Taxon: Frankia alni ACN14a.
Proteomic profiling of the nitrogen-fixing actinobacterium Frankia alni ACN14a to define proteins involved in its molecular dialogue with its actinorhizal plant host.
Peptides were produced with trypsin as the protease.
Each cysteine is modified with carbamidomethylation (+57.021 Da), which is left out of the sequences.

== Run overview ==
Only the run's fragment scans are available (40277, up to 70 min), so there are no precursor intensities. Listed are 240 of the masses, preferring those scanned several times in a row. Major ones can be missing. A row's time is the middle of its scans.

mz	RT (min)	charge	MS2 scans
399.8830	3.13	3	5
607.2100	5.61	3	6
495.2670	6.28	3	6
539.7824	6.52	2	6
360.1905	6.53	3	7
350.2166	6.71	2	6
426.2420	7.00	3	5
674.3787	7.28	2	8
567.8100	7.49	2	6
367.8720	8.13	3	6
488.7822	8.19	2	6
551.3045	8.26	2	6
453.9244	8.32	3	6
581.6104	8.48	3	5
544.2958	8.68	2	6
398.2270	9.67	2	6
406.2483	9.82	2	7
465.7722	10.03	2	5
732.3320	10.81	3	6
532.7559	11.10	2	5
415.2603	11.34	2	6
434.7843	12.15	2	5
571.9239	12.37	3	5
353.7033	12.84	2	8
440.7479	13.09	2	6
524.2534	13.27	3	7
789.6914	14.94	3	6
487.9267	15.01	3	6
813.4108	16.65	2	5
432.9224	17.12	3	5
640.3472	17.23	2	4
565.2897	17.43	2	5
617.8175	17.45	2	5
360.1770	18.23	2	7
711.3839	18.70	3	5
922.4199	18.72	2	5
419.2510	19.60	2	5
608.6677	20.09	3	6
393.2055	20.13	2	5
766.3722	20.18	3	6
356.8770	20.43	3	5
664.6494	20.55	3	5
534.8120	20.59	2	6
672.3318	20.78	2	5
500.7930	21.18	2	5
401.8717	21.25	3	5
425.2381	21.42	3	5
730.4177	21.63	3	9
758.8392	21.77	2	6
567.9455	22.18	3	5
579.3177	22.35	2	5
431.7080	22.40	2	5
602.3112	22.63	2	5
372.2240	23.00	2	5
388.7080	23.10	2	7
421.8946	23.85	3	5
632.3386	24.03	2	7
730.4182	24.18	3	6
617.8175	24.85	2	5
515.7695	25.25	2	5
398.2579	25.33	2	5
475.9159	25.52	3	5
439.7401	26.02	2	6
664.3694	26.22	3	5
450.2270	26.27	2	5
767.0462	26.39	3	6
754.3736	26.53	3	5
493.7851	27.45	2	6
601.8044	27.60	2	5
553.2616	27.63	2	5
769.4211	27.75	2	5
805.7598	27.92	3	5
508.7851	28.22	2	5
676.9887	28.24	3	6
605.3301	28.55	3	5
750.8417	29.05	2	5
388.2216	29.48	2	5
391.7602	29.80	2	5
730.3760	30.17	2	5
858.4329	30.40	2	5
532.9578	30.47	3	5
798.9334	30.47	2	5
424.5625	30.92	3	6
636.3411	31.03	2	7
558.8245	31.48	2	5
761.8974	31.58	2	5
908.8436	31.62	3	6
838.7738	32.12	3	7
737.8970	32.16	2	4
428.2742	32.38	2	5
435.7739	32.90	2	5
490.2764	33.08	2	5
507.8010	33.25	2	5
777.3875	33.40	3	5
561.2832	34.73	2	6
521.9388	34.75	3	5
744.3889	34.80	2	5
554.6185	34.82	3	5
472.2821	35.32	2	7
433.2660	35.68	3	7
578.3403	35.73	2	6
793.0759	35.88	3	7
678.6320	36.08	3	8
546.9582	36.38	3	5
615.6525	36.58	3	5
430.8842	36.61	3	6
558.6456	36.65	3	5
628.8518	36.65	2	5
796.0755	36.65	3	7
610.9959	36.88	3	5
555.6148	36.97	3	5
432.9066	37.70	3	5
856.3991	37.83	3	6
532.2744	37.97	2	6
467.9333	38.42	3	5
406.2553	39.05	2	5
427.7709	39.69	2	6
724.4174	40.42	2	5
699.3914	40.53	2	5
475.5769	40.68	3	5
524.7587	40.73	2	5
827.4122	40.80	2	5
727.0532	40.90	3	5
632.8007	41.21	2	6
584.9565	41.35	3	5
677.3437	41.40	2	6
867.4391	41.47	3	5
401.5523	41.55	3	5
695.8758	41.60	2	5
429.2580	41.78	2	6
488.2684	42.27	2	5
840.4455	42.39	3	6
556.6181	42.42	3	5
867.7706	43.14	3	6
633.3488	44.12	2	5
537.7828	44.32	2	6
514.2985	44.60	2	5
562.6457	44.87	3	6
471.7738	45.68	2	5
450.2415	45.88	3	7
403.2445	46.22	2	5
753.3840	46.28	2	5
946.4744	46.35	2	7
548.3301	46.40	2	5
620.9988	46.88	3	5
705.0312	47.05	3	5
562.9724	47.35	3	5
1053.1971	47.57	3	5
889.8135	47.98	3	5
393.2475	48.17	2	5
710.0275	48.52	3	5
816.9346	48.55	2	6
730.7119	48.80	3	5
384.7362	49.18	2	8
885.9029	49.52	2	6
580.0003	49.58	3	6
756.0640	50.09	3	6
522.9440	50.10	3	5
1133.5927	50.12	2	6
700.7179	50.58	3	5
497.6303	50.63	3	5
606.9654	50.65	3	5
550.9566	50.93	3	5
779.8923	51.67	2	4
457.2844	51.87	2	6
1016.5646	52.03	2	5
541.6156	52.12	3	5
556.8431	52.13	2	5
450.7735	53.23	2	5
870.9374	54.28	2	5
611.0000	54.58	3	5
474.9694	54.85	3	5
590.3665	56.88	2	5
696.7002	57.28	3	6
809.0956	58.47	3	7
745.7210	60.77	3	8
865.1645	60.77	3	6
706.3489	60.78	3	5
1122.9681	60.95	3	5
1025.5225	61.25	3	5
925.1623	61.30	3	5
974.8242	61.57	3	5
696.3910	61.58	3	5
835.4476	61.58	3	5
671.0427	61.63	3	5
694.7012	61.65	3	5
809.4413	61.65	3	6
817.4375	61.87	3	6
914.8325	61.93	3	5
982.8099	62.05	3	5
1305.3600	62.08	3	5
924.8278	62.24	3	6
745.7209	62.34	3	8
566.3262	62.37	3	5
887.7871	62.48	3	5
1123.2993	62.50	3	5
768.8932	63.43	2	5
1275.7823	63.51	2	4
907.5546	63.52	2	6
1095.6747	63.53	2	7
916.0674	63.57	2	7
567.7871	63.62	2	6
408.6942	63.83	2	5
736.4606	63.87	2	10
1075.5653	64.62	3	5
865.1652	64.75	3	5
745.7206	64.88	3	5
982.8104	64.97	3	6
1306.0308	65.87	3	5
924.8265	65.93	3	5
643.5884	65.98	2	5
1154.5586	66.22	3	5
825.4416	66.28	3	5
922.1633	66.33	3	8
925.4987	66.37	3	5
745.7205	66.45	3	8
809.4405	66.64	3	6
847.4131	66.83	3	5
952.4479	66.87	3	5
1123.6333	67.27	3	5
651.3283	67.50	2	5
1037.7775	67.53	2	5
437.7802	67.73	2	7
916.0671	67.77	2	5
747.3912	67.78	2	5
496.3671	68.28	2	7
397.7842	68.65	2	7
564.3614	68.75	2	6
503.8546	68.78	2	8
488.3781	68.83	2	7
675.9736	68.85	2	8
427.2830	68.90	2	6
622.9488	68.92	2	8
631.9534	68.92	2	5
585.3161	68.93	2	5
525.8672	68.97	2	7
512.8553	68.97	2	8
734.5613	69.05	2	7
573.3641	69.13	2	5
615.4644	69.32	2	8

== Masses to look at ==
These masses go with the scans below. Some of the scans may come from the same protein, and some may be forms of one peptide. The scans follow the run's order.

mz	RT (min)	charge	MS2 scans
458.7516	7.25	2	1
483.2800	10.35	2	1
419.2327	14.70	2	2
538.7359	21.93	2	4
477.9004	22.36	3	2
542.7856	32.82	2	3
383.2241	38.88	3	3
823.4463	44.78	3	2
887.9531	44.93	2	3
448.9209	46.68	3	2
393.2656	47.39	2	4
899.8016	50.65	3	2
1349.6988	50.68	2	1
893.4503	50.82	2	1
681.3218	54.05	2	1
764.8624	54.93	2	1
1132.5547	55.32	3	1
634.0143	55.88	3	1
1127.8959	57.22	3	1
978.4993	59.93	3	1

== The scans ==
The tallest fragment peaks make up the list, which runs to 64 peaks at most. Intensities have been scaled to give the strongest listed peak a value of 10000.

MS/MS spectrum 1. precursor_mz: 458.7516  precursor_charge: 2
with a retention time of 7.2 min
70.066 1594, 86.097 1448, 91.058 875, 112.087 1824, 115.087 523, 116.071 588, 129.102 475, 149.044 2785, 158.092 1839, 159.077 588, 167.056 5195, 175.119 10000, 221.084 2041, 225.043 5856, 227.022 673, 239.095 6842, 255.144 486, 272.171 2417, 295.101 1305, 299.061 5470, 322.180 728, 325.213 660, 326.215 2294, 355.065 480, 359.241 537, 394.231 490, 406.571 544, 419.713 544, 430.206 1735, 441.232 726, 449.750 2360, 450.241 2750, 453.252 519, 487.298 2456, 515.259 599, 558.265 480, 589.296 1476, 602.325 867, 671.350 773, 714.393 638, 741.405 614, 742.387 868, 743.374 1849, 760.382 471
Sequences that fit:
1. ASRDQLAR 0.99
Source protein: ATP synthase subunit alpha (atpA, Q0RDB2)
Fragment matches:
70.066 1594 ?, 86.097 1448 imm L/I, 91.058 875 ?, 112.087 1824 imm R-NH3, 115.087 523 ?, 116.071 588 ?, 129.102 475 ?, 149.044 2785 ?, 158.092 1839 y1-NH3, 159.077 588 b2, 167.056 5195 ?, 175.119 10000 y1, 221.084 2041 ?, 225.043 5856 ?, 227.022 673 ?, 239.095 6842 ?, 255.144 486 ?, 272.171 2417 ?, 295.101 1305 ?, 299.061 5470 ?, 322.180 728 ?, 325.213 660 ?, 326.215 2294 ?, 355.065 480 ?, 359.241 537 y3, 394.231 490 ?, 406.571 544 ?, 419.713 544 ?, 430.206 1735 b4, 441.232 726 ?, 449.750 2360 prec-H2O²⁺, 450.241 2750 prec-NH3²⁺, 453.252 519 ?, 487.298 2456 y4, 515.259 599 ?, 558.265 480 b5, 589.296 1476 ?, 602.325 867 y5, 671.350 773 b6, 714.393 638 a7, 741.405 614 y6-NH3, 742.387 868 b7, 743.374 1849 ?, 760.382 471 ?

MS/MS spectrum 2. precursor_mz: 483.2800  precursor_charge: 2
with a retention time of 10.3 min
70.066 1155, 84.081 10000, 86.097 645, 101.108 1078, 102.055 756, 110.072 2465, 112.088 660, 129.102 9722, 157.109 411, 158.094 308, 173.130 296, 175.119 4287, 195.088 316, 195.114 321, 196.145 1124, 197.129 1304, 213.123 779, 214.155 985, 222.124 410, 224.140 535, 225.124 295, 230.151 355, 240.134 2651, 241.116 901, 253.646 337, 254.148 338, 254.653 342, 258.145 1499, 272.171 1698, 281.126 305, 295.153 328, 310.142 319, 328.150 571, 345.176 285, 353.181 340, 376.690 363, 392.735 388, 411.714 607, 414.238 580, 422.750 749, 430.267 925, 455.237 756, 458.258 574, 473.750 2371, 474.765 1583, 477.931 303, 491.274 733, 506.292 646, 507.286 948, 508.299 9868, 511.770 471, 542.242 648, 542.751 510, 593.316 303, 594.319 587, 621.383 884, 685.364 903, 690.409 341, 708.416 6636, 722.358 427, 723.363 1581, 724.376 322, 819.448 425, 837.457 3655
Sequences that fit:
1. KESIPVHR 0.99
Source protein: ATP synthase subunit alpha (atpA, Q0RDB2)
Fragment matches:
70.066 1155 imm P, 84.081 10000 imm K-NH3, 86.097 645 imm L/I, 101.108 1078 a1, 102.055 756 imm E, 110.072 2465 imm H, 112.088 660 imm R-NH3, 129.102 9722 ?, 157.109 411 y1-H2O, 158.094 308 y1-NH3, 173.130 296 ?, 175.119 4287 y1, 195.088 316 ?, 195.114 321 ?, 196.145 1124 ?, 197.129 1304 int. PV, 213.123 779 ?, 214.155 985 ?, 222.124 410 ?, 224.140 535 ?, 225.124 295 ?, 230.151 355 a2, 240.134 2651 b2-H2O, 241.116 901 b2-NH3, 253.646 337 ?, 254.148 338 ?, 254.653 342 y4²⁺, 258.145 1499 b2, 272.171 1698 ?, 281.126 305 ?, 295.153 328 y2-NH3, 310.142 319 ?, 328.150 571 b3-NH3, 345.176 285 b3, 353.181 340 ?, 376.690 363 ?, 392.735 388 ?, 411.714 607 ?, 414.238 580 ?, 422.750 749 ?, 430.267 925 a4, 455.237 756 ?, 458.258 574 b4, 473.750 2371 ?, 474.765 1583 prec-NH3²⁺, 477.931 303 ?, 491.274 733 y4-NH3, 506.292 646 ?, 507.286 948 ?, 508.299 9868 y4, 511.770 471 ?, 542.242 648 ?, 542.751 510 ?, 593.316 303 ?, 594.319 587 ?, 621.383 884 y5, 685.364 903 ?, 690.409 341 y6-H2O, 708.416 6636 y6, 722.358 427 ?, 723.363 1581 ?, 724.376 322 ?, 819.448 425 y7-H2O, 837.457 3655 y7

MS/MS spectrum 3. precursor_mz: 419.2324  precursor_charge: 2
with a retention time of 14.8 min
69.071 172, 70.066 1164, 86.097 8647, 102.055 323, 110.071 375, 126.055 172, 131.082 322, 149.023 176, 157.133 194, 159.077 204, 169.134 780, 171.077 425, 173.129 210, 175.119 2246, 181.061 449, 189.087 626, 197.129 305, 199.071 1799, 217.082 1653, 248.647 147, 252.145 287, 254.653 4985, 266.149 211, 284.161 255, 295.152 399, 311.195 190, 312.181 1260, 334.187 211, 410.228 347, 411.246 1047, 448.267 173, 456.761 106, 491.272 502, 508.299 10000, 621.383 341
Relative to scan 2, the neutral mass is about 128.10 Da lighter. Shared peaks include scan 2's y1, y4, y4²⁺ and y5. Moved by the same mass: that scan's b3 to 217.08 (b2 here).
Sequences that fit:
1. ESIPVHR 0.99
Source protein: ATP synthase subunit alpha (atpA, Q0RDB2)
Fragment matches:
69.071 172 ?, 70.066 1164 imm P, 86.097 8647 imm L/I, 102.055 323 a1, 110.071 375 imm H, 126.055 172 ?, 131.082 322 ?, 149.023 176 ?, 157.133 194 ?, 159.077 204 ?, 169.134 780 int. PV-CO, 171.077 425 ?, 173.129 210 ?, 175.119 2246 y1, 181.061 449 ?, 189.087 626 a2, 197.129 305 int. PV, 199.071 1799 b2-H2O, 217.082 1653 b2, 248.647 147 ?, 252.145 287 ?, 254.653 4985 y4²⁺, 266.149 211 ?, 284.161 255 ?, 295.152 399 y2-NH3, 311.195 190 y5²⁺, 312.181 1260 y2, 334.187 211 int. PVH, 410.228 347 prec-H2O²⁺, 411.246 1047 y3, 448.267 173 ?, 456.761 106 ?, 491.272 502 y4-NH3, 508.299 10000 y4, 621.383 341 y5

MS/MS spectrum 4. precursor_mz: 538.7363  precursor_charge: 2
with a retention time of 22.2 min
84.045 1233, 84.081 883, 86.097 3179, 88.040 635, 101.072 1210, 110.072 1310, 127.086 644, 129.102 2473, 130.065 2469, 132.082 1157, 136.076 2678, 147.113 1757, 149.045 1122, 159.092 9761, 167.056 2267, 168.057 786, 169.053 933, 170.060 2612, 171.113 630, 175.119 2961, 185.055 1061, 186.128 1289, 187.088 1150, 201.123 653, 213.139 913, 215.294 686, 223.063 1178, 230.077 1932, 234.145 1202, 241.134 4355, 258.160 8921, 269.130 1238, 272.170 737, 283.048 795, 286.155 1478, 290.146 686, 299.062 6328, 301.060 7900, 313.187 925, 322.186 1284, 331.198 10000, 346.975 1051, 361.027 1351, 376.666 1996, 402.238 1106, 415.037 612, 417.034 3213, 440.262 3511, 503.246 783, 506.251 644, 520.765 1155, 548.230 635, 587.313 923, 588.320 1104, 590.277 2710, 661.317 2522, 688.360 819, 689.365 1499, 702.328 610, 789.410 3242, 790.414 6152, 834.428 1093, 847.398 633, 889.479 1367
Sequences that fit:
1. DNWASGDPSK 0.99
Source protein: ATP synthase subunit alpha (atpA, Q0RDB2)
Fragment matches:
84.045 1233 ?, 84.081 883 imm K-NH3, 86.097 3179 ?, 88.040 635 a1, 101.072 1210 ?, 110.072 1310 ?, 127.086 644 ?, 129.102 2473 y1-H2O, 130.065 2469 ?, 132.082 1157 ?, 136.076 2678 ?, 147.113 1757 y1, 149.045 1122 ?, 159.092 9761 imm W, 167.056 2267 ?, 168.057 786 ?, 169.053 933 ?, 170.060 2612 ?, 171.113 630 ?, 175.119 2961 ?, 185.055 1061 ?, 186.128 1289 ?, 187.088 1150 ?, 201.123 653 ?, 213.139 913 ?, 215.294 686 ?, 223.063 1178 ?, 230.077 1932 b2, 234.145 1202 y2, 241.134 4355 ?, 258.160 8921 ?, 269.130 1238 ?, 272.170 737 ?, 283.048 795 ?, 286.155 1478 ?, 290.146 686 ?, 299.062 6328 ?, 301.060 7900 ?, 313.187 925 y3-H2O, 322.186 1284 ?, 331.198 10000 y3, 346.975 1051 ?, 361.027 1351 ?, 376.666 1996 ?, 402.238 1106 ?, 415.037 612 ?, 417.034 3213 ?, 440.262 3511 ?, 503.246 783 y5, 506.251 644 ?, 520.765 1155 ?, 548.230 635 ?, 587.313 923 ?, 588.320 1104 ?, 590.277 2710 y6, 661.317 2522 y7, 688.360 819 ?, 689.365 1499 ?, 702.328 610 ?, 789.410 3242 ?, 790.414 6152 ?, 834.428 1093 ?, 847.398 633 y8, 889.479 1367 ?
Likely also present: WVTTGQAPSK (2+), giving b2 at 286.16; y4 at 402.24; y6 at 587.31; y7 at 688.36; y8 at 789.41

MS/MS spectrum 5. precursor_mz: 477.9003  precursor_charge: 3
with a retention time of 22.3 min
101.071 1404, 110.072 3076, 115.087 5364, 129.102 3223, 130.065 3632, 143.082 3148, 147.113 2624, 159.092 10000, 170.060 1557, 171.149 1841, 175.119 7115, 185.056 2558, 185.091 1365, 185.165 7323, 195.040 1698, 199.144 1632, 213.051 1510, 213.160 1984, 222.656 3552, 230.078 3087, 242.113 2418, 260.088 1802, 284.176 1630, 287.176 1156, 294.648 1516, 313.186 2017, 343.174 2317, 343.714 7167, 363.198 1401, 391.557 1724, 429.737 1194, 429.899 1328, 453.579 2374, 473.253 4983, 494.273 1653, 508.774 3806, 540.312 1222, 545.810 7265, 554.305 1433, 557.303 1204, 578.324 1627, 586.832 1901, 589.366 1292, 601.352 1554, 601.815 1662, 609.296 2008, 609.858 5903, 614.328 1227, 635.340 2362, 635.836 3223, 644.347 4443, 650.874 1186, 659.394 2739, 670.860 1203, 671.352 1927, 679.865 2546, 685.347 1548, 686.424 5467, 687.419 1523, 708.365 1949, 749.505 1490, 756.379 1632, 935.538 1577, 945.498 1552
Against scan 4, the neutral mass is about 355.22 Da heavier. The peaks in common include that scan's b2 and y1. Moved by the same mass: that scan's y2 to 589.37 (y5 here), y3 to 686.42 (y6 here), y6 to 945.50 (y9 here).
Sequences that fit:
1. DNWASGDPSKQVK 0.99
Source protein: ATP synthase subunit alpha (atpA, Q0RDB2)
Fragment matches:
101.071 1404 imm Q, 110.072 3076 ?, 115.087 5364 ?, 129.102 3223 y1-H2O, 130.065 3632 ?, 143.082 3148 ?, 147.113 2624 y1, 159.092 10000 imm W, 170.060 1557 ?, 171.149 1841 ?, 175.119 7115 ?, 185.056 2558 ?, 185.091 1365 ?, 185.165 7323 ?, 195.040 1698 ?, 199.144 1632 ?, 213.051 1510 b2-NH3, 213.160 1984 ?, 222.656 3552 ?, 230.078 3087 b2, 242.113 2418 ?, 260.088 1802 int. SGD, 284.176 1630 ?, 287.176 1156 ?, 294.648 1516 ?, 313.186 2017 int. PSK, 343.174 2317 ?, 343.714 7167 y6²⁺, 363.198 1401 ?, 391.557 1724 ?, 429.737 1194 y8²⁺, 429.899 1328 ?, 453.579 2374 ?, 473.253 4983 y9²⁺, 494.273 1653 ?, 508.774 3806 y10²⁺, 540.312 1222 int. PSKQV, 545.810 7265 ?, 554.305 1433 ?, 557.303 1204 ?, 578.324 1627 ?, 586.832 1901 ?, 589.366 1292 y5, 601.352 1554 ?, 601.815 1662 y11²⁺, 609.296 2008 ?, 609.858 5903 ?, 614.328 1227 ?, 635.340 2362 ?, 635.836 3223 ?, 644.347 4443 ?, 650.874 1186 ?, 659.394 2739 ?, 670.860 1203 ?, 671.352 1927 ?, 679.865 2546 ?, 685.347 1548 ?, 686.424 5467 y6, 687.419 1523 ?, 708.365 1949 ?, 749.505 1490 ?, 756.379 1632 ?, 935.538 1577 ?, 945.498 1552 y9

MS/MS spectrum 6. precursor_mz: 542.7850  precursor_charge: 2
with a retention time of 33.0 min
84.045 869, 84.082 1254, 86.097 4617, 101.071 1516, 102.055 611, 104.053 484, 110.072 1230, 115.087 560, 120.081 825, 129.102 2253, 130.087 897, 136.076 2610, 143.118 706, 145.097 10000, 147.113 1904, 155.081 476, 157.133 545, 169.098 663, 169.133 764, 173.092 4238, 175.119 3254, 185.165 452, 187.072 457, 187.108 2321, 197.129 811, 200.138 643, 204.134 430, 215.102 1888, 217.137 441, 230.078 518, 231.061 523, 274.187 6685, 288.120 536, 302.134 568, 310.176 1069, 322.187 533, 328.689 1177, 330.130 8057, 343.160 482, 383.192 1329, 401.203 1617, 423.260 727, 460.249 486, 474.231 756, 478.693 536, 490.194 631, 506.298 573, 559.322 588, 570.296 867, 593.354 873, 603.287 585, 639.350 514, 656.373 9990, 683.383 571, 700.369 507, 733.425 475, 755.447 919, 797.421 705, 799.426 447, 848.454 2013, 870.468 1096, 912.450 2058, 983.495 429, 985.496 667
Sequences that fit:
1. VDDVPVADVR 0.99
Source protein: ATP synthase subunit alpha (atpA, Q0RDB2)
Fragment matches:
84.045 869 ?, 84.082 1254 ?, 86.097 4617 ?, 101.071 1516 ?, 102.055 611 ?, 104.053 484 ?, 110.072 1230 ?, 115.087 560 ?, 120.081 825 ?, 129.102 2253 ?, 130.087 897 ?, 136.076 2610 ?, 143.118 706 ?, 145.097 10000 ?, 147.113 1904 ?, 155.081 476 ?, 157.133 545 ?, 169.098 663 ?, 169.133 764 ?, 173.092 4238 ?, 175.119 3254 y1, 185.165 452 ?, 187.072 457 ?, 187.108 2321 a2, 197.129 811 ?, 200.138 643 ?, 204.134 430 ?, 215.102 1888 b2, 217.137 441 ?, 230.078 518 ?, 231.061 523 ?, 274.187 6685 y2, 288.120 536 ?, 302.134 568 a3, 310.176 1069 ?, 322.187 533 ?, 328.689 1177 y6²⁺, 330.130 8057 b3, 343.160 482 ?, 383.192 1329 int. PVAD, 401.203 1617 ?, 423.260 727 ?, 460.249 486 y4, 474.231 756 ?, 478.693 536 ?, 490.194 631 ?, 506.298 573 ?, 559.322 588 y5, 570.296 867 ?, 593.354 873 ?, 603.287 585 ?, 639.350 514 y6-NH3, 656.373 9990 y6, 683.383 571 ?, 700.369 507 ?, 733.425 475 ?, 755.447 919 y7, 797.421 705 ?, 799.426 447 ?, 848.454 2013 ?, 870.468 1096 y8, 912.450 2058 ?, 983.495 429 ?, 985.496 667 y9
Likely also present: TADNLM(+15.99)LYK (2+), giving y1 at 147.11; b2 at 173.09; b3 at 288.12; y2 at 310.18; y3 at 423.26; y4 at 570.30; y5 at 683.38; y6 at 797.42; y7 at 912.45

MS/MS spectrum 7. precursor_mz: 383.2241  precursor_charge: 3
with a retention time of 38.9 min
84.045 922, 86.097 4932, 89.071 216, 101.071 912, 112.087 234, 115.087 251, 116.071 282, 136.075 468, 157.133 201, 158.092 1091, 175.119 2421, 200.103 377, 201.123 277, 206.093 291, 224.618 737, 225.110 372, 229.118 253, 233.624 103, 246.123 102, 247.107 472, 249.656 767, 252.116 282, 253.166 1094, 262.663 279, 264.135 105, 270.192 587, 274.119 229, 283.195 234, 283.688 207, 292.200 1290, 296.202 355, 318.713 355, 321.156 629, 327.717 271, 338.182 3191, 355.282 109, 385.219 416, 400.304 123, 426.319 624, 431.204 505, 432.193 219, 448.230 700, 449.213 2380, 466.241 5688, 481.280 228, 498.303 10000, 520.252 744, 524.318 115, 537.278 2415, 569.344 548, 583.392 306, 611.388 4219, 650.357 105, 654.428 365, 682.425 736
Sequences that fit:
1. LRLDLAQYR 0.99
Source protein: ATP synthase subunit alpha (atpA, Q0RDB2)
Fragment matches:
84.045 922 imm Q-NH3, 86.097 4932 imm L/I, 89.071 216 ?, 101.071 912 imm Q, 112.087 234 imm R-NH3, 115.087 251 ?, 116.071 282 ?, 136.075 468 imm Y, 157.133 201 ?, 158.092 1091 y1-NH3, 175.119 2421 y1, 200.103 377 int. AQ, 201.123 277 int. LD-CO, 206.093 291 ?, 224.618 737 ?, 225.110 372 y3-NH3²⁺, 229.118 253 int. LD, 233.624 103 y3²⁺, 246.123 102 ?, 247.107 472 ?, 249.656 767 b4²⁺, 252.116 282 ?, 253.166 1094 b2-NH3, 262.663 279 ?, 264.135 105 ?, 270.192 587 b2, 274.119 229 ?, 283.195 234 ?, 283.688 207 ?, 292.200 1290 ?, 296.202 355 ?, 318.713 355 ?, 321.156 629 y2-NH3, 327.717 271 ?, 338.182 3191 y2, 355.282 109 a3, 385.219 416 int. RLD, 400.304 123 ?, 426.319 624 ?, 431.204 505 ?, 432.193 219 ?, 448.230 700 y3-H2O, 449.213 2380 y3-NH3, 466.241 5688 y3, 481.280 228 b4-NH3, 498.303 10000 b4, 520.252 744 y4-NH3, 524.318 115 ?, 537.278 2415 y4, 569.344 548 ?, 583.392 306 a5, 611.388 4219 b5, 650.357 105 y5, 654.428 365 a6, 682.425 736 b6

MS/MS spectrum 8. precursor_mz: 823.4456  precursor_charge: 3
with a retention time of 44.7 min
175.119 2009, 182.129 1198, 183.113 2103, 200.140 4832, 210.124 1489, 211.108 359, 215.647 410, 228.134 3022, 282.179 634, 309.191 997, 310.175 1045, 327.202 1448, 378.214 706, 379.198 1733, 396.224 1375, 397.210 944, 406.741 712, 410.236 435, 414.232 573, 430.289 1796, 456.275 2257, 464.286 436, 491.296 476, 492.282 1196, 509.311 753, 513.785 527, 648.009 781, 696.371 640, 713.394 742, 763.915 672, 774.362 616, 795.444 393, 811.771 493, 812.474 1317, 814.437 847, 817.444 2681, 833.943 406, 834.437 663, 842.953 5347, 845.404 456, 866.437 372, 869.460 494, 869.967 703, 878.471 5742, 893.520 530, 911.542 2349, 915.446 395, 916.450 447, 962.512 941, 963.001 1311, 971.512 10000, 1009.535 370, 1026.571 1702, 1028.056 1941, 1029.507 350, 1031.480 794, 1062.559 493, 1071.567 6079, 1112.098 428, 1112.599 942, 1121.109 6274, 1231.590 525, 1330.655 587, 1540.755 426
Sequences that fit:
1. QVVSIWAGTTGKVDDVPVADVRR 0.99
Source protein: ATP synthase subunit alpha (atpA, Q0RDB2)
Fragment matches:
175.119 2009 y1, 182.129 1198 ?, 183.113 2103 ?, 200.140 4832 a2, 210.124 1489 b2-H2O, 211.108 359 b2-NH3, 215.647 410 y3²⁺, 228.134 3022 b2, 282.179 634 ?, 309.191 997 b3-H2O, 310.175 1045 b3-NH3, 327.202 1448 b3, 378.214 706 ?, 379.198 1733 ?, 396.224 1375 b4-H2O, 397.210 944 b4-NH3, 406.741 712 y7²⁺, 410.236 435 ?, 414.232 573 b4, 430.289 1796 y3, 456.275 2257 y8²⁺, 464.286 436 ?, 491.296 476 ?, 492.282 1196 ?, 509.311 753 b5-H2O, 513.785 527 y9²⁺, 648.009 781 ?, 696.371 640 b6-NH3, 713.394 742 b6, 763.915 672 y14²⁺, 774.362 616 ?, 795.444 393 y7-NH3, 811.771 493 ?, 812.474 1317 y7, 814.437 847 y15²⁺, 817.444 2681 prec-H2O³⁺, 833.943 406 y16-H2O²⁺, 834.437 663 y16-NH3²⁺, 842.953 5347 y16²⁺, 845.404 456 ?, 866.437 372 ?, 869.460 494 y17-H2O²⁺, 869.967 703 y17-NH3²⁺, 878.471 5742 y17²⁺, 893.520 530 ?, 911.542 2349 y8, 915.446 395 ?, 916.450 447 ?, 962.512 941 b19²⁺, 963.001 1311 y18-NH3²⁺, 971.512 10000 y18²⁺, 1009.535 370 y9-NH3, 1026.571 1702 y9, 1028.056 1941 y19²⁺, 1029.507 350 ?, 1031.480 794 ?, 1062.559 493 y20-H2O²⁺, 1071.567 6079 y20²⁺, 1112.098 428 y21-H2O²⁺, 1112.599 942 y21-NH3²⁺, 1121.109 6274 y21²⁺, 1231.590 525 ?, 1330.655 587 ?, 1540.755 426 b15-NH3

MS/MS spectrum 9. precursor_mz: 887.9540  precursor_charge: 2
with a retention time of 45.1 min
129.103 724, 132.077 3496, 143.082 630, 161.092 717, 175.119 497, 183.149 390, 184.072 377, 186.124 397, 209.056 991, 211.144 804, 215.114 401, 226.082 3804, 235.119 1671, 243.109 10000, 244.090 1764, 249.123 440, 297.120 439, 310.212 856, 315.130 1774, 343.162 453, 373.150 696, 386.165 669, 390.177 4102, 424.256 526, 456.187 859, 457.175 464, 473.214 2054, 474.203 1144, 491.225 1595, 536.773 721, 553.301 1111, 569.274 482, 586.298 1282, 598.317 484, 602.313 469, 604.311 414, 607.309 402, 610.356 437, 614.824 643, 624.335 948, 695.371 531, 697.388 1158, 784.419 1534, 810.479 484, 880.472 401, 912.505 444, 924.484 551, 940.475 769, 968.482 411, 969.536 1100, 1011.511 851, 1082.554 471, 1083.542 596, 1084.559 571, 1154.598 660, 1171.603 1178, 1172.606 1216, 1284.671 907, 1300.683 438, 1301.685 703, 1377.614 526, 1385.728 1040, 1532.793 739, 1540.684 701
Sequences that fit:
1. NQFTLSDGKPLVNEAAA 0.99
Source protein: ATP synthase subunit alpha (atpA, Q0RDB2)
Fragment matches:
129.103 724 ?, 132.077 3496 ?, 143.082 630 y2-H2O, 161.092 717 y2, 175.119 497 ?, 183.149 390 int. PL-CO, 184.072 377 ?, 186.124 397 int. GK, 209.056 991 ?, 211.144 804 int. PL, 215.114 401 a2, 226.082 3804 b2-NH3, 235.119 1671 ?, 243.109 10000 b2, 244.090 1764 ?, 249.123 440 int. FT, 297.120 439 int. NEA-H2O, 310.212 856 int. PLV, 315.130 1774 int. NEA, 343.162 453 y4-H2O, 373.150 696 b3-NH3, 386.165 669 int. NEAA, 390.177 4102 b3, 424.256 526 int. PLVN, 456.187 859 ?, 457.175 464 ?, 473.214 2054 b4-H2O, 474.203 1144 b4-NH3, 491.225 1595 b4, 536.773 721 ?, 553.301 1111 int. PLVNE, 569.274 482 ?, 586.298 1282 y12²⁺, 598.317 484 ?, 602.313 469 ?, 604.311 414 b5, 607.309 402 ?, 610.356 437 ?, 614.824 643 ?, 624.335 948 int. PLVNEA, 695.371 531 ?, 697.388 1158 ?, 784.419 1534 y8, 810.479 484 ?, 880.472 401 ?, 912.505 444 y9, 924.484 551 ?, 940.475 769 ?, 968.482 411 ?, 969.536 1100 y10, 1011.511 851 ?, 1082.554 471 ?, 1083.542 596 ?, 1084.559 571 y11, 1154.598 660 ?, 1171.603 1178 y12, 1172.606 1216 y12 13C, 1284.671 907 y13, 1300.683 438 b12, 1301.685 703 ?, 1377.614 526 ?, 1385.728 1040 y14, 1532.793 739 y15, 1540.684 701 ?

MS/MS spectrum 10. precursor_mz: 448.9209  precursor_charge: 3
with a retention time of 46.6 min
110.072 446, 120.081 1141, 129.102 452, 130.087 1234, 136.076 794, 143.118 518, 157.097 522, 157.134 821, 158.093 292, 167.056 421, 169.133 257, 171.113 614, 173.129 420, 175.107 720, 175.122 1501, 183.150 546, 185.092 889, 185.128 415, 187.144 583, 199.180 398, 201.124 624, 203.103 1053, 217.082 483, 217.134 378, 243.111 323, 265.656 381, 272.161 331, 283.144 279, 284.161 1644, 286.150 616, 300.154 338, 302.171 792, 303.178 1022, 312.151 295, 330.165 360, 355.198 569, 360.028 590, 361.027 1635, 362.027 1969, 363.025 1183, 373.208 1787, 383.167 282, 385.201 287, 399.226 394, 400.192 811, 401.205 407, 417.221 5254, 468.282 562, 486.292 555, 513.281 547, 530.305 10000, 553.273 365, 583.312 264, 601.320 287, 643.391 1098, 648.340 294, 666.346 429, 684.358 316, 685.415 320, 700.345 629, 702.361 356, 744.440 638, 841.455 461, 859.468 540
Sequences that fit:
1. TTVAIDTIINQR 0.99
Source protein: ATP synthase subunit alpha (atpA, Q0RDB2)
Fragment matches:
110.072 446 ?, 120.081 1141 ?, 129.102 452 ?, 130.087 1234 ?, 136.076 794 ?, 143.118 518 int. VA-CO, 157.097 522 ?, 157.134 821 int. AI-CO, 158.093 292 y1-NH3, 167.056 421 ?, 169.133 257 ?, 171.113 614 int. VA, 173.129 420 int. TV-CO, 175.107 720 a2, 175.122 1501 y1, 183.150 546 ?, 185.092 889 b2-H2O, 185.128 415 int. AI, 187.144 583 ?, 199.180 398 ?, 201.124 624 int. TV, 203.103 1053 b2, 217.082 483 int. DT, 217.134 378 ?, 243.111 323 int. NQ, 265.656 381 y4²⁺, 272.161 331 int. TVA, 283.144 279 ?, 284.161 1644 b3-H2O, 286.150 616 y2-NH3, 300.154 338 int. AID, 302.171 792 b3, 303.178 1022 y2, 312.151 295 ?, 330.165 360 int. IDT, 355.198 569 b4-H2O, 360.028 590 ?, 361.027 1635 ?, 362.027 1969 ?, 363.025 1183 ?, 373.208 1787 b4, 383.167 282 ?, 385.201 287 ?, 399.226 394 int. VAID, 400.192 811 y3-NH3, 401.205 407 int. AIDT, 417.221 5254 y3, 468.282 562 b5-H2O, 486.292 555 b5, 513.281 547 y4-NH3, 530.305 10000 y4, 553.273 365 ?, 583.312 264 b6-H2O, 601.320 287 b6, 643.391 1098 y5, 648.340 294 ?, 666.346 429 ?, 684.358 316 b7-H2O, 685.415 320 ?, 700.345 629 ?, 702.361 356 b7, 744.440 638 y6, 841.455 461 y7-H2O, 859.468 540 y7

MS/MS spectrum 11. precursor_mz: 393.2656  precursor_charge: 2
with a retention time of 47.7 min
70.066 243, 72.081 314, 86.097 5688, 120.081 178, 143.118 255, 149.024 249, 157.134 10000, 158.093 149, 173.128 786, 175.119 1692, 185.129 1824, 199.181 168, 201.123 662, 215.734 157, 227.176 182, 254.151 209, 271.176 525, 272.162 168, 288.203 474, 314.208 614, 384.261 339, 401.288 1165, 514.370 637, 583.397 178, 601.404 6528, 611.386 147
Sequences that fit:
1. AISLLLR 0.99
Source protein: ATP synthase subunit alpha (atpA, Q0RDB2)
Fragment matches:
70.066 243 ?, 72.081 314 ?, 86.097 5688 imm L/I, 120.081 178 ?, 143.118 255 ?, 149.024 249 ?, 157.134 10000 a2, 158.093 149 y1-NH3, 173.128 786 int. IS-CO, 175.119 1692 y1, 185.129 1824 b2, 199.181 168 int. LL-CO, 201.123 662 int. IS, 215.734 157 ?, 227.176 182 int. LL, 254.151 209 b3-H2O, 271.176 525 y2-NH3, 272.162 168 b3, 288.203 474 y2, 314.208 614 int. ISL, 384.261 339 prec-H2O²⁺, 401.288 1165 y3, 514.370 637 y4, 583.397 178 y5-H2O, 601.404 6528 y5, 611.386 147 ?

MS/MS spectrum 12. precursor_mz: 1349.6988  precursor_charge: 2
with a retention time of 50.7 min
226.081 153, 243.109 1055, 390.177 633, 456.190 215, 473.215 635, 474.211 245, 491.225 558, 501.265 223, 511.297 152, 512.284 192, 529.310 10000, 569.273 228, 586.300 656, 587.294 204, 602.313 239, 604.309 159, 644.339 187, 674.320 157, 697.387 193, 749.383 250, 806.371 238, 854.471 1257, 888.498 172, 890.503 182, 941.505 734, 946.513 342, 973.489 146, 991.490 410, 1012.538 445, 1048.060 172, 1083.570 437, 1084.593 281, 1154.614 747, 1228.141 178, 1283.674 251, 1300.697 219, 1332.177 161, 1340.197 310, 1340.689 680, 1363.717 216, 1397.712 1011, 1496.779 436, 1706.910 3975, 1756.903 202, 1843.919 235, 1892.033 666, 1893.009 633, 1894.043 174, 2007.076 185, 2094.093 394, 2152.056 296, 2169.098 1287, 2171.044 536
Sequences that fit:
1. NQFTLSDGKPLVNEAAASPLDPSAVR selected as M+1 0.99
Source protein: ATP synthase subunit alpha (atpA, Q0RDB2)
Fragment matches:
226.081 153 b2-NH3, 243.109 1055 b2, 390.177 633 b3, 456.190 215 ?, 473.215 635 b4-H2O, 474.211 245 ?, 491.225 558 b4, 501.265 223 ?, 511.297 152 y5-H2O, 512.284 192 y5-NH3, 529.310 10000 y5, 569.273 228 ?, 586.300 656 b5-H2O, 587.294 204 ?, 602.313 239 ?, 604.309 159 b5, 644.339 187 y6, 674.320 157 b6-NH3, 697.387 193 ?, 749.383 250 ?, 806.371 238 b7, 854.471 1257 y8, 888.498 172 ?, 890.503 182 ?, 941.505 734 y9, 946.513 342 y19²⁺, 973.489 146 b9-H2O, 991.490 410 b9, 1012.538 445 y10, 1048.060 172 ?, 1083.570 437 y11, 1084.593 281 ?, 1154.614 747 y12, 1228.141 178 y24²⁺, 1283.674 251 y13, 1300.697 219 b12, 1332.177 161 ?, 1340.197 310 prec-H2O²⁺, 1340.689 680 prec-NH3²⁺, 1363.717 216 ?, 1397.712 1011 y14, 1496.779 436 y15, 1706.910 3975 y17, 1756.903 202 b17, 1843.919 235 b18, 1892.033 666 y19, 1893.009 633 ?, 1894.043 174 ?, 2007.076 185 y20, 2094.093 394 y21, 2152.056 296 b21-NH3, 2169.098 1287 b21, 2171.044 536 ?

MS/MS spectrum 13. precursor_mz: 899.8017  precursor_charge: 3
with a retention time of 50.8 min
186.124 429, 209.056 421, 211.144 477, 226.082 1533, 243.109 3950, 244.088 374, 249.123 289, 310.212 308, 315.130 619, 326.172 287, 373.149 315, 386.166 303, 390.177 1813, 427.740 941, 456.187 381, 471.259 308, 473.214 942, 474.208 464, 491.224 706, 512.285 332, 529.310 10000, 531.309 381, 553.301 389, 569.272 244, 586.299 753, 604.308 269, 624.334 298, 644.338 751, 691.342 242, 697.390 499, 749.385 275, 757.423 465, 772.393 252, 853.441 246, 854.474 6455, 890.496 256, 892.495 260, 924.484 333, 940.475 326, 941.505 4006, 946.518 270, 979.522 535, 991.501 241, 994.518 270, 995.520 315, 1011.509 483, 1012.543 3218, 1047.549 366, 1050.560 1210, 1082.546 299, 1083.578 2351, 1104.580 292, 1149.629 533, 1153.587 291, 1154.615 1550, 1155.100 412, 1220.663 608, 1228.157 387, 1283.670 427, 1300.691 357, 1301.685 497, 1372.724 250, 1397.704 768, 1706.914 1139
Compared with scan 9, the neutral mass is about 922.49 Da heavier. The peaks in common include that scan's b2, b3, b4, b5 and b12. Shifted by that mass, divided by the ion's charge: scan 9's y2 to 1083.58 (y11 here), y8 to 1706.91 (y17 here), y12²⁺ to 1047.55 (y21²⁺ here).
Sequences that fit:
1. NQFTLSDGKPLVNEAAASPLDPSAVR 0.99
Source protein: ATP synthase subunit alpha (atpA, Q0RDB2)
Fragment matches:
186.124 429 int. GK, 209.056 421 ?, 211.144 477 int. PL, 226.082 1533 b2-NH3, 243.109 3950 b2, 244.088 374 ?, 249.123 289 int. FT, 310.212 308 int. PLV, 315.130 619 int. NEA, 326.172 287 int. PLD, 373.149 315 b3-NH3, 386.166 303 int. NEAA, 390.177 1813 b3, 427.740 941 y8²⁺, 456.187 381 ?, 471.259 308 y9²⁺, 473.214 942 b4-H2O, 474.208 464 ?, 491.224 706 b4, 512.285 332 y5-NH3, 529.310 10000 y5, 531.309 381 ?, 553.301 389 int. PLVNE, 569.272 244 ?, 586.299 753 b5-H2O, 604.308 269 b5, 624.334 298 int. PLVNEA, 644.338 751 y6, 691.342 242 b6, 697.390 499 ?, 749.385 275 ?, 757.423 465 y7, 772.393 252 b14²⁺, 853.441 246 ?, 854.474 6455 y8, 890.496 256 ?, 892.495 260 ?, 924.484 333 y9-NH3, 940.475 326 ?, 941.505 4006 y9, 946.518 270 y19²⁺, 979.522 535 ?, 991.501 241 ?, 994.518 270 ?, 995.520 315 y10-NH3, 1011.509 483 ?, 1012.543 3218 y10, 1047.549 366 y21²⁺, 1050.560 1210 ?, 1082.546 299 ?, 1083.578 2351 y11, 1104.580 292 ?, 1149.629 533 ?, 1153.587 291 ?, 1154.615 1550 y12, 1155.100 412 ?, 1220.663 608 ?, 1228.157 387 y24²⁺, 1283.670 427 y13, 1300.691 357 b12, 1301.685 497 b12 13C, 1372.724 250 ?, 1397.704 768 y14, 1706.914 1139 y17

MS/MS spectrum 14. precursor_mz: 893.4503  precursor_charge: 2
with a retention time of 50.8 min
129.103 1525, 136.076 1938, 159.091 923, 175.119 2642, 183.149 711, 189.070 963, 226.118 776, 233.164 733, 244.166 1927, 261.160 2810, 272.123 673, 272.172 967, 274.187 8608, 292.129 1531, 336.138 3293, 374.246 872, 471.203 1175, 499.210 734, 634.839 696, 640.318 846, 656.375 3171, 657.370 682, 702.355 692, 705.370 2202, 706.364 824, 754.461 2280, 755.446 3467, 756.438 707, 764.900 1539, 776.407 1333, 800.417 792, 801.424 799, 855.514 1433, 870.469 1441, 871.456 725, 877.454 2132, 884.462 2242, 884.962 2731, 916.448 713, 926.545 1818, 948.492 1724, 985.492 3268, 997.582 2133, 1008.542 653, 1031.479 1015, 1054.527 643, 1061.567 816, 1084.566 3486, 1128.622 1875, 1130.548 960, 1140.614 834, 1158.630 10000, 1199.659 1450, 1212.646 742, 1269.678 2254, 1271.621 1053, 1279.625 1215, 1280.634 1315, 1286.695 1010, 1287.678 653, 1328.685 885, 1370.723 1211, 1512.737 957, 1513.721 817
Compared with scan 6, the neutral mass is about 701.33 Da heavier. Shared peaks include scan 6's y1, y2, y6, y7, y8 and y9. Shifted by that mass: scan 6's b2 to 916.45 (b9 here), b3 to 1031.48 (b10 here).
Sequences that fit:
1. WAGTTGKVDDVPVADVR 0.90
Source protein: ATP synthase subunit alpha (atpA, Q0RDB2)
Fragment matches:
129.103 1525 ?, 136.076 1938 ?, 159.091 923 imm W, 175.119 2642 y1, 183.149 711 ?, 189.070 963 ?, 226.118 776 ?, 233.164 733 ?, 244.166 1927 ?, 261.160 2810 ?, 272.123 673 ?, 272.172 967 ?, 274.187 8608 y2, 292.129 1531 ?, 336.138 3293 ?, 374.246 872 ?, 471.203 1175 ?, 499.210 734 ?, 634.839 696 ?, 640.318 846 ?, 656.375 3171 y6, 657.370 682 ?, 702.355 692 b7, 705.370 2202 ?, 706.364 824 ?, 754.461 2280 ?, 755.446 3467 y7, 756.438 707 ?, 764.900 1539 y15²⁺, 776.407 1333 ?, 800.417 792 y16²⁺, 801.424 799 b8, 855.514 1433 ?, 870.469 1441 y8, 871.456 725 ?, 877.454 2132 ?, 884.462 2242 prec-H2O²⁺, 884.962 2731 prec-H2O²⁺ 13C, 916.448 713 b9, 926.545 1818 ?, 948.492 1724 ?, 985.492 3268 y9, 997.582 2133 ?, 1008.542 653 ?, 1031.479 1015 b10, 1054.527 643 ?, 1061.567 816 ?, 1084.566 3486 y10, 1128.622 1875 ?, 1130.548 960 b11, 1140.614 834 ?, 1158.630 10000 ?, 1199.659 1450 ?, 1212.646 742 y11, 1269.678 2254 y12, 1271.621 1053 ?, 1279.625 1215 ?, 1280.634 1315 ?, 1286.695 1010 ?, 1287.678 653 ?, 1328.685 885 ?, 1370.723 1211 y13, 1512.737 957 b15, 1513.721 817 ?

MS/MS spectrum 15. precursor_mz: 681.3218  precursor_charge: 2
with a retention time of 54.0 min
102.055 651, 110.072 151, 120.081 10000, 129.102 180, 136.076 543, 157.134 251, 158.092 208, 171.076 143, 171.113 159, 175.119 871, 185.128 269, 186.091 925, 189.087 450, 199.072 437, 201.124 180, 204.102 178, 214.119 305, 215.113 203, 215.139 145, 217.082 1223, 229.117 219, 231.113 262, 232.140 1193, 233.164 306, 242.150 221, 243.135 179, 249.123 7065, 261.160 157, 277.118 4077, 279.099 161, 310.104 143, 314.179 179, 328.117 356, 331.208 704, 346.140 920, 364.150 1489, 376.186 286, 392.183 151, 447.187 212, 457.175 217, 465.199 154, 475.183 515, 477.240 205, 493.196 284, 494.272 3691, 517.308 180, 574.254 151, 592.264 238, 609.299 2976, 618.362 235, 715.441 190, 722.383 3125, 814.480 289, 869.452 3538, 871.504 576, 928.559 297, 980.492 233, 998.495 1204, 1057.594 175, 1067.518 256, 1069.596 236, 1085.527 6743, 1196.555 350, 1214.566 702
Sequences that fit:
1. FESEFLDYVGR 0.99
Source protein: ATP synthase subunit alpha (atpA, Q0RDB2)
Fragment matches:
102.055 651 imm E, 110.072 151 ?, 120.081 10000 imm F, 129.102 180 ?, 136.076 543 imm Y, 157.134 251 ?, 158.092 208 y1-NH3, 171.076 143 ?, 171.113 159 ?, 175.119 871 y1, 185.128 269 ?, 186.091 925 ?, 189.087 450 int. ES-CO, 199.072 437 int. ES-H2O, 201.124 180 int. LD-CO, 204.102 178 ?, 214.119 305 ?, 215.113 203 y2-NH3, 215.139 145 ?, 217.082 1223 int. ES, 229.117 219 int. LD, 231.113 262 ?, 232.140 1193 y2, 233.164 306 int. FL-CO, 242.150 221 ?, 243.135 179 ?, 249.123 7065 a2, 261.160 157 int. FL, 277.118 4077 b2, 279.099 161 int. DY, 310.104 143 ?, 314.179 179 y3-NH3, 328.117 356 ?, 331.208 704 y3, 346.140 920 b3-H2O, 364.150 1489 b3, 376.186 286 int. FLD, 392.183 151 int. LDY, 447.187 212 ?, 457.175 217 ?, 465.199 154 a4, 475.183 515 b4-H2O, 477.240 205 ?, 493.196 284 b4, 494.272 3691 y4, 517.308 180 ?, 574.254 151 ?, 592.264 238 ?, 609.299 2976 y5, 618.362 235 ?, 715.441 190 ?, 722.383 3125 y6, 814.480 289 ?, 869.452 3538 y7, 871.504 576 ?, 928.559 297 ?, 980.492 233 y8-H2O, 998.495 1204 y8, 1057.594 175 ?, 1067.518 256 y9-H2O, 1069.596 236 ?, 1085.527 6743 y9, 1196.555 350 y10-H2O, 1214.566 702 y10

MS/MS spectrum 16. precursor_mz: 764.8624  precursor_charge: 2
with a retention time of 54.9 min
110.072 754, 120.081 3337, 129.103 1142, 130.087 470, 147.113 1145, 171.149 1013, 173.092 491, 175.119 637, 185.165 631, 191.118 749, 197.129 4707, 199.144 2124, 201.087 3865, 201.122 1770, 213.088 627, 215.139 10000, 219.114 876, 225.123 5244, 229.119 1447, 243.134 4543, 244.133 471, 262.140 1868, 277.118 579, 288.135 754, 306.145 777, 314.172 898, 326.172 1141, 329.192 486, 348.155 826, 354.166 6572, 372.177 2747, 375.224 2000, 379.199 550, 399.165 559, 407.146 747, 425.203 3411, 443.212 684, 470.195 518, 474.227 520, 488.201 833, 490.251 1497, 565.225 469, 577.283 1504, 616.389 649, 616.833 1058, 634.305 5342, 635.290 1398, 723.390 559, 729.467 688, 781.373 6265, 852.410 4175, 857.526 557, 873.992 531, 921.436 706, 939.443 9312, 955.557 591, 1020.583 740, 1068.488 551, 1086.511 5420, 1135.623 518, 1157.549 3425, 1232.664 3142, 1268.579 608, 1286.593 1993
Sequences that fit:
1. ELEAFSAFGSDLDK 0.99
Source protein: ATP synthase subunit alpha (atpA, Q0RDB2)
Fragment matches:
110.072 754 ?, 120.081 3337 imm F, 129.103 1142 y1-H2O, 130.087 470 y1-NH3, 147.113 1145 y1, 171.149 1013 ?, 173.092 491 int. EA-CO, 175.119 637 ?, 185.165 631 ?, 191.118 749 int. AF-CO, 197.129 4707 ?, 199.144 2124 ?, 201.087 3865 int. EA, 201.122 1770 int. DL-CO, 213.088 627 ?, 215.139 10000 a2, 219.114 876 int. AF, 225.123 5244 b2-H2O, 229.119 1447 int. DL, 243.134 4543 b2, 244.133 471 ?, 262.140 1868 y2, 277.118 579 ?, 288.135 754 int. AFS-H2O, 306.145 777 int. AFS, 314.172 898 int. LEA, 326.172 1141 ?, 329.192 486 ?, 348.155 826 int. EAF, 354.166 6572 b3-H2O, 372.177 2747 b3, 375.224 2000 y3, 379.199 550 ?, 399.165 559 ?, 407.146 747 ?, 425.203 3411 b4-H2O, 443.212 684 b4, 470.195 518 ?, 474.227 520 ?, 488.201 833 ?, 490.251 1497 y4, 565.225 469 ?, 577.283 1504 y5, 616.389 649 ?, 616.833 1058 ?, 634.305 5342 y6, 635.290 1398 y12-NH3²⁺, 723.390 559 ?, 729.467 688 ?, 781.373 6265 y7, 852.410 4175 y8, 857.526 557 ?, 873.992 531 ?, 921.436 706 y9-H2O, 939.443 9312 y9, 955.557 591 ?, 1020.583 740 ?, 1068.488 551 ?, 1086.511 5420 y10, 1135.623 518 ?, 1157.549 3425 y11, 1232.664 3142 ?, 1268.579 608 y12-H2O, 1286.593 1993 y12
Likely also present: VVVPDYQLSLAIGR (2+), giving y1 at 175.12; b2 at 199.14; y7 at 729.47; y8 at 857.53; y9 at 1020.58; y11 at 1232.66

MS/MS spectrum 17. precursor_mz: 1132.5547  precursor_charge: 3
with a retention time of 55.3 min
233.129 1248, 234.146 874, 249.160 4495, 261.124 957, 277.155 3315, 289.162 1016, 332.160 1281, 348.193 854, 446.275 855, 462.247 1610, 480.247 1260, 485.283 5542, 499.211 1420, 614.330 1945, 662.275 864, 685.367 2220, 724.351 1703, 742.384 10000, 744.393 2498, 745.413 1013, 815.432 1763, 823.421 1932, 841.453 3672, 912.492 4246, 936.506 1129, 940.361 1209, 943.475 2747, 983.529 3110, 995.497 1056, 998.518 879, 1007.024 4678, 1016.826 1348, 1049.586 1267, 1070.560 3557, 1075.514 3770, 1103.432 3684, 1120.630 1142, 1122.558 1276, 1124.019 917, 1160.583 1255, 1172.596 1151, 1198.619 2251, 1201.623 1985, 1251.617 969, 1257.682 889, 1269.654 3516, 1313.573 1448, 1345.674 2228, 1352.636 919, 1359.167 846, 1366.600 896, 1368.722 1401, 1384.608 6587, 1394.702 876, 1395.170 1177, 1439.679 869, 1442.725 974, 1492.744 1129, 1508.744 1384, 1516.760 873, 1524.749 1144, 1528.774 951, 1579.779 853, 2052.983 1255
Sequences that fit:
1. YIAPYAGSAIAQHWM(+15.99)YNGQHALIVFDDLSK 0.90
Source protein: ATP synthase subunit alpha (atpA, Q0RDB2)
Fragment matches:
233.129 1248 ?, 234.146 874 y2, 249.160 4495 a2, 261.124 957 ?, 277.155 3315 b2, 289.162 1016 ?, 332.160 1281 int. APY, 348.193 854 b3, 446.275 855 ?, 462.247 1610 y4, 480.247 1260 ?, 485.283 5542 ?, 499.211 1420 ?, 614.330 1945 ?, 662.275 864 ?, 685.367 2220 ?, 724.351 1703 y6, 742.384 10000 ?, 744.393 2498 ?, 745.413 1013 ?, 815.432 1763 ?, 823.421 1932 y7, 841.453 3672 ?, 912.492 4246 ?, 936.506 1129 y8, 940.361 1209 ?, 943.475 2747 ?, 983.529 3110 ?, 995.497 1056 ?, 998.518 879 ?, 1007.024 4678 ?, 1016.826 1348 y27³⁺, 1049.586 1267 y9, 1070.560 3557 ?, 1075.514 3770 ?, 1103.432 3684 ?, 1120.630 1142 y10, 1122.558 1276 ?, 1124.019 917 ?, 1160.583 1255 ?, 1172.596 1151 ?, 1198.619 2251 ?, 1201.623 1985 ?, 1251.617 969 y21²⁺, 1257.682 889 y11, 1269.654 3516 ?, 1313.573 1448 ?, 1345.674 2228 ?, 1352.636 919 ?, 1359.167 846 y24²⁺, 1366.600 896 ?, 1368.722 1401 y12-NH3, 1384.608 6587 ?, 1394.702 876 y25²⁺, 1395.170 1177 ?, 1439.679 869 ?, 1442.725 974 ?, 1492.744 1129 y27-CH4SO²⁺, 1508.744 1384 ?, 1516.760 873 ?, 1524.749 1144 y27²⁺, 1528.774 951 ?, 1579.779 853 ?, 2052.983 1255 y17

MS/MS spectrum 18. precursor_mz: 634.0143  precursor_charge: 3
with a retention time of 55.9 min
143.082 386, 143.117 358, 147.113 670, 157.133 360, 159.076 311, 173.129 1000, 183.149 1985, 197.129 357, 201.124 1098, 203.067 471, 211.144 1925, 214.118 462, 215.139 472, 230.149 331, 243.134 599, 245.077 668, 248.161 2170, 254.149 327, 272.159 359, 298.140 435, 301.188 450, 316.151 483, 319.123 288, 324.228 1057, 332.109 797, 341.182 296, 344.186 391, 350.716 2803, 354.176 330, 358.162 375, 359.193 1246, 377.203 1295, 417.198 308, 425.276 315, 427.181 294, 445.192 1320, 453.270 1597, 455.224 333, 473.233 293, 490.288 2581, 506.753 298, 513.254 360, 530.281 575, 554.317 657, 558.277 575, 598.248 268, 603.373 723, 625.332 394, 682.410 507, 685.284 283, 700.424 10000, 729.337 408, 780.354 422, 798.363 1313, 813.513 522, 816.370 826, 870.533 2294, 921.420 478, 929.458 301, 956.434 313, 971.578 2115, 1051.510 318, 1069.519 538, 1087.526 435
Sequences that fit:
1. LSDELGGGSLTGLPIIETK 0.99
Source protein: ATP synthase subunit alpha (atpA, Q0RDB2)
Fragment matches:
143.082 386 ?, 143.117 358 ?, 147.113 670 y1, 157.133 360 ?, 159.076 311 int. TG, 173.129 1000 a2, 183.149 1985 int. LP-CO, 197.129 357 int. LT-H2O, 201.124 1098 b2, 203.067 471 int. SD, 211.144 1925 int. LP, 214.118 462 ?, 215.139 472 int. LT, 230.149 331 y2-H2O, 243.134 599 int. EL, 245.077 668 int. DE, 248.161 2170 y2, 254.149 327 int. LTG-H2O, 272.159 359 int. LTG, 298.140 435 b3-H2O, 301.188 450 ?, 316.151 483 b3, 319.123 288 ?, 324.228 1057 int. LPI, 332.109 797 int. SDE, 341.182 296 ?, 344.186 391 ?, 350.716 2803 y6²⁺, 354.176 330 ?, 358.162 375 int. DEL, 359.193 1246 y3-H2O, 377.203 1295 y3, 417.198 308 a4, 425.276 315 ?, 427.181 294 b4-H2O, 445.192 1320 b4, 453.270 1597 int. PIIE, 455.224 333 ?, 473.233 293 ?, 490.288 2581 y4, 506.753 298 ?, 513.254 360 ?, 530.281 575 a5, 554.317 657 int. PIIET, 558.277 575 b5, 598.248 268 ?, 603.373 723 y5, 625.332 394 ?, 682.410 507 y6-H2O, 685.284 283 ?, 700.424 10000 y6, 729.337 408 b8, 780.354 422 ?, 798.363 1313 b9-H2O, 813.513 522 y7, 816.370 826 b9, 870.533 2294 y8, 921.420 478 ?, 929.458 301 b10, 956.434 313 ?, 971.578 2115 y9, 1051.510 318 ?, 1069.519 538 b12-H2O, 1087.526 435 b12

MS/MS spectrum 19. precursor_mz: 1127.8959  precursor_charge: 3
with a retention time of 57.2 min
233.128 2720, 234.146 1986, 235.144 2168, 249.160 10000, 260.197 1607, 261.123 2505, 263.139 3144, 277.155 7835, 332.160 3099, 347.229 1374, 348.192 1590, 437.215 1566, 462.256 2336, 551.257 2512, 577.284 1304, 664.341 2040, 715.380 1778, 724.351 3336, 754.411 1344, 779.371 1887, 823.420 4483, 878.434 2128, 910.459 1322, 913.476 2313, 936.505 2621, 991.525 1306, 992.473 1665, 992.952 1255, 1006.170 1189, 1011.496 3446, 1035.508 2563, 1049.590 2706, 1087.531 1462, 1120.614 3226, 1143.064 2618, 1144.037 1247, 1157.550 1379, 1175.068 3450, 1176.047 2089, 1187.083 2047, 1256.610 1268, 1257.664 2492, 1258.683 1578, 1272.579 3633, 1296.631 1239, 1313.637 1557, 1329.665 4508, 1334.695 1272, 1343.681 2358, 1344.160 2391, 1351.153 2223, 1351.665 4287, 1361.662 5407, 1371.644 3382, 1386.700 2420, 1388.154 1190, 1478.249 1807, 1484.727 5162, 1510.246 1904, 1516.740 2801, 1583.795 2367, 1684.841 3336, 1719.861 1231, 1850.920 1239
Sequences that fit:
1. YIAPYAGSAIAQHWMYNGQHALIVFDDLSK selected as M+2 0.99
Source protein: ATP synthase subunit alpha (atpA, Q0RDB2)
Fragment matches:
233.128 2720 int. PY-CO, 234.146 1986 y2, 235.144 2168 ?, 249.160 10000 a2, 260.197 1607 ?, 261.123 2505 int. PY, 263.139 3144 ?, 277.155 7835 b2, 332.160 3099 int. APY, 347.229 1374 y3, 348.192 1590 b3, 437.215 1566 ?, 462.256 2336 y4, 551.257 2512 ?, 577.284 1304 y5, 664.341 2040 ?, 715.380 1778 ?, 724.351 3336 y6, 754.411 1344 ?, 779.371 1887 ?, 823.420 4483 y7, 878.434 2128 ?, 910.459 1322 ?, 913.476 2313 ?, 936.505 2621 y8, 991.525 1306 ?, 992.473 1665 ?, 992.952 1255 ?, 1006.170 1189 ?, 1011.496 3446 y27³⁺, 1035.508 2563 ?, 1049.590 2706 y9, 1087.531 1462 y18²⁺, 1120.614 3226 y10, 1143.064 2618 ?, 1144.037 1247 ?, 1157.550 1379 ?, 1175.068 3450 ?, 1176.047 2089 ?, 1187.083 2047 y20²⁺, 1256.610 1268 ?, 1257.664 2492 ?, 1258.683 1578 ?, 1272.579 3633 ?, 1296.631 1239 ?, 1313.637 1557 y23-H2O²⁺, 1329.665 4508 ?, 1334.695 1272 ?, 1343.681 2358 b13, 1344.160 2391 ?, 1351.153 2223 y24²⁺, 1351.665 4287 y24²⁺ 13C, 1361.662 5407 ?, 1371.644 3382 ?, 1386.700 2420 ?, 1388.154 1190 ?, 1478.249 1807 ?, 1484.727 5162 ?, 1510.246 1904 ?, 1516.740 2801 y27²⁺, 1583.795 2367 ?, 1684.841 3336 ?, 1719.861 1231 y15, 1850.920 1239 y16

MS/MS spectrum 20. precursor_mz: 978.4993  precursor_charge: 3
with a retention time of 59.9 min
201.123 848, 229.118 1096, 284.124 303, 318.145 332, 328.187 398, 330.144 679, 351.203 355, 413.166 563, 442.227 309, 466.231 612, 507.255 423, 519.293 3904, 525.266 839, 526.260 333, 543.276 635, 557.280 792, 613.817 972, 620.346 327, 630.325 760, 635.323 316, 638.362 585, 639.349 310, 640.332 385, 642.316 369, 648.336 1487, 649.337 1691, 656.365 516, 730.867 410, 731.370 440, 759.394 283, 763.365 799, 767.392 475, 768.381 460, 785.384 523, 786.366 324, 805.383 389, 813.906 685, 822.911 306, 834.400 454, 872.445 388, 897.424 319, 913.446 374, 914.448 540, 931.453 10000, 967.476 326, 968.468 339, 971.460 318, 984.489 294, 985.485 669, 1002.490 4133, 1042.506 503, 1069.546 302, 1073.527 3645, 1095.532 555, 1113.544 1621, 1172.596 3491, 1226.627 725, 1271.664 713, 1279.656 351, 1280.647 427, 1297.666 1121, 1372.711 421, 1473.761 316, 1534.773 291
Sequences that fit:
1. EVVNTLEEAGALAYTTVVAAPADEPAGFK 0.99
Source protein: ATP synthase subunit alpha (atpA, Q0RDB2)
Fragment matches:
201.123 848 a2, 229.118 1096 b2, 284.124 303 int. PAD, 318.145 332 ?, 328.187 398 b3, 330.144 679 ?, 351.203 355 y3, 413.166 563 int. PADE, 442.227 309 b4, 466.231 612 y9²⁺, 507.255 423 ?, 519.293 3904 y5, 525.266 839 b5-H2O, 526.260 333 ?, 543.276 635 b5, 557.280 792 ?, 613.817 972 ?, 620.346 327 ?, 630.325 760 y6-H2O, 635.323 316 ?, 638.362 585 ?, 639.349 310 ?, 640.332 385 ?, 642.316 369 ?, 648.336 1487 y6, 649.337 1691 ?, 656.365 516 b6, 730.867 410 ?, 731.370 440 ?, 759.394 283 ?, 763.365 799 y7, 767.392 475 b7-H2O, 768.381 460 b7-NH3, 785.384 523 ?, 786.366 324 ?, 805.383 389 ?, 813.906 685 ?, 822.911 306 ?, 834.400 454 y8, 872.445 388 ?, 897.424 319 b8-NH3, 913.446 374 y9-H2O, 914.448 540 b8, 931.453 10000 y9, 967.476 326 b9-H2O, 968.468 339 ?, 971.460 318 ?, 984.489 294 ?, 985.485 669 b9, 1002.490 4133 y10, 1042.506 503 b10, 1069.546 302 ?, 1073.527 3645 y11, 1095.532 555 b11-H2O, 1113.544 1621 b11, 1172.596 3491 y12, 1226.627 725 b12, 1271.664 713 y13, 1279.656 351 b13-H2O, 1280.647 427 b13-NH3, 1297.666 1121 b13, 1372.711 421 y14, 1473.761 316 y15, 1534.773 291 ?

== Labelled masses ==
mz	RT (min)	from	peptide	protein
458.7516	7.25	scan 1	ASRDQLAR	atpA
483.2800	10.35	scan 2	KESIPVHR	atpA
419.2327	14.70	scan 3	ESIPVHR	atpA
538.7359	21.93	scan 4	DNWASGDPSK	atpA
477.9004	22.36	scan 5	DNWASGDPSKQVK	atpA
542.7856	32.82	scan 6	VDDVPVADVR	atpA
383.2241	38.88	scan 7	LRLDLAQYR	atpA
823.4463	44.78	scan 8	QVVSIWAGTTGKVDDVPVADVRR	atpA
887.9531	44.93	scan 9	NQFTLSDGKPLVNEAAA	atpA
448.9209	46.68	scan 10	TTVAIDTIINQR	atpA
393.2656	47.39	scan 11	AISLLLR	atpA
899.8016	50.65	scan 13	NQFTLSDGKPLVNEAAASPLDPSAVR	atpA
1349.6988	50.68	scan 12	NQFTLSDGKPLVNEAAASPLDPSAVR selected as M+1	atpA
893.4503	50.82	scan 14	WAGTTGKVDDVPVADVR	atpA
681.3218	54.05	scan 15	FESEFLDYVGR	atpA
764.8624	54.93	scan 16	ELEAFSAFGSDLDK	atpA
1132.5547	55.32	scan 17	YIAPYAGSAIAQHWM(+15.99)YNGQHALIVFDDLSK	atpA
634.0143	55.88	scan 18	LSDELGGGSLTGLPIIETK	atpA
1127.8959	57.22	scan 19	YIAPYAGSAIAQHWMYNGQHALIVFDDLSK selected as M+2	atpA
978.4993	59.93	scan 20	EVVNTLEEAGALAYTTVVAAPADEPAGFK	atpA

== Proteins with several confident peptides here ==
- Scans 1, 2, 3, 4, 5, 6, 7, 8, 9, 10, 11, 12, 13, 14, 15, 16, 17, 18, 19 and 20: 18 peptides of ATP synthase subunit alpha (atpA, Q0RDB2). These scans cover residues 180-204, 219-277, 284-290, 316-334, 394-424, 445-478 and 510-543 of its 552 residues.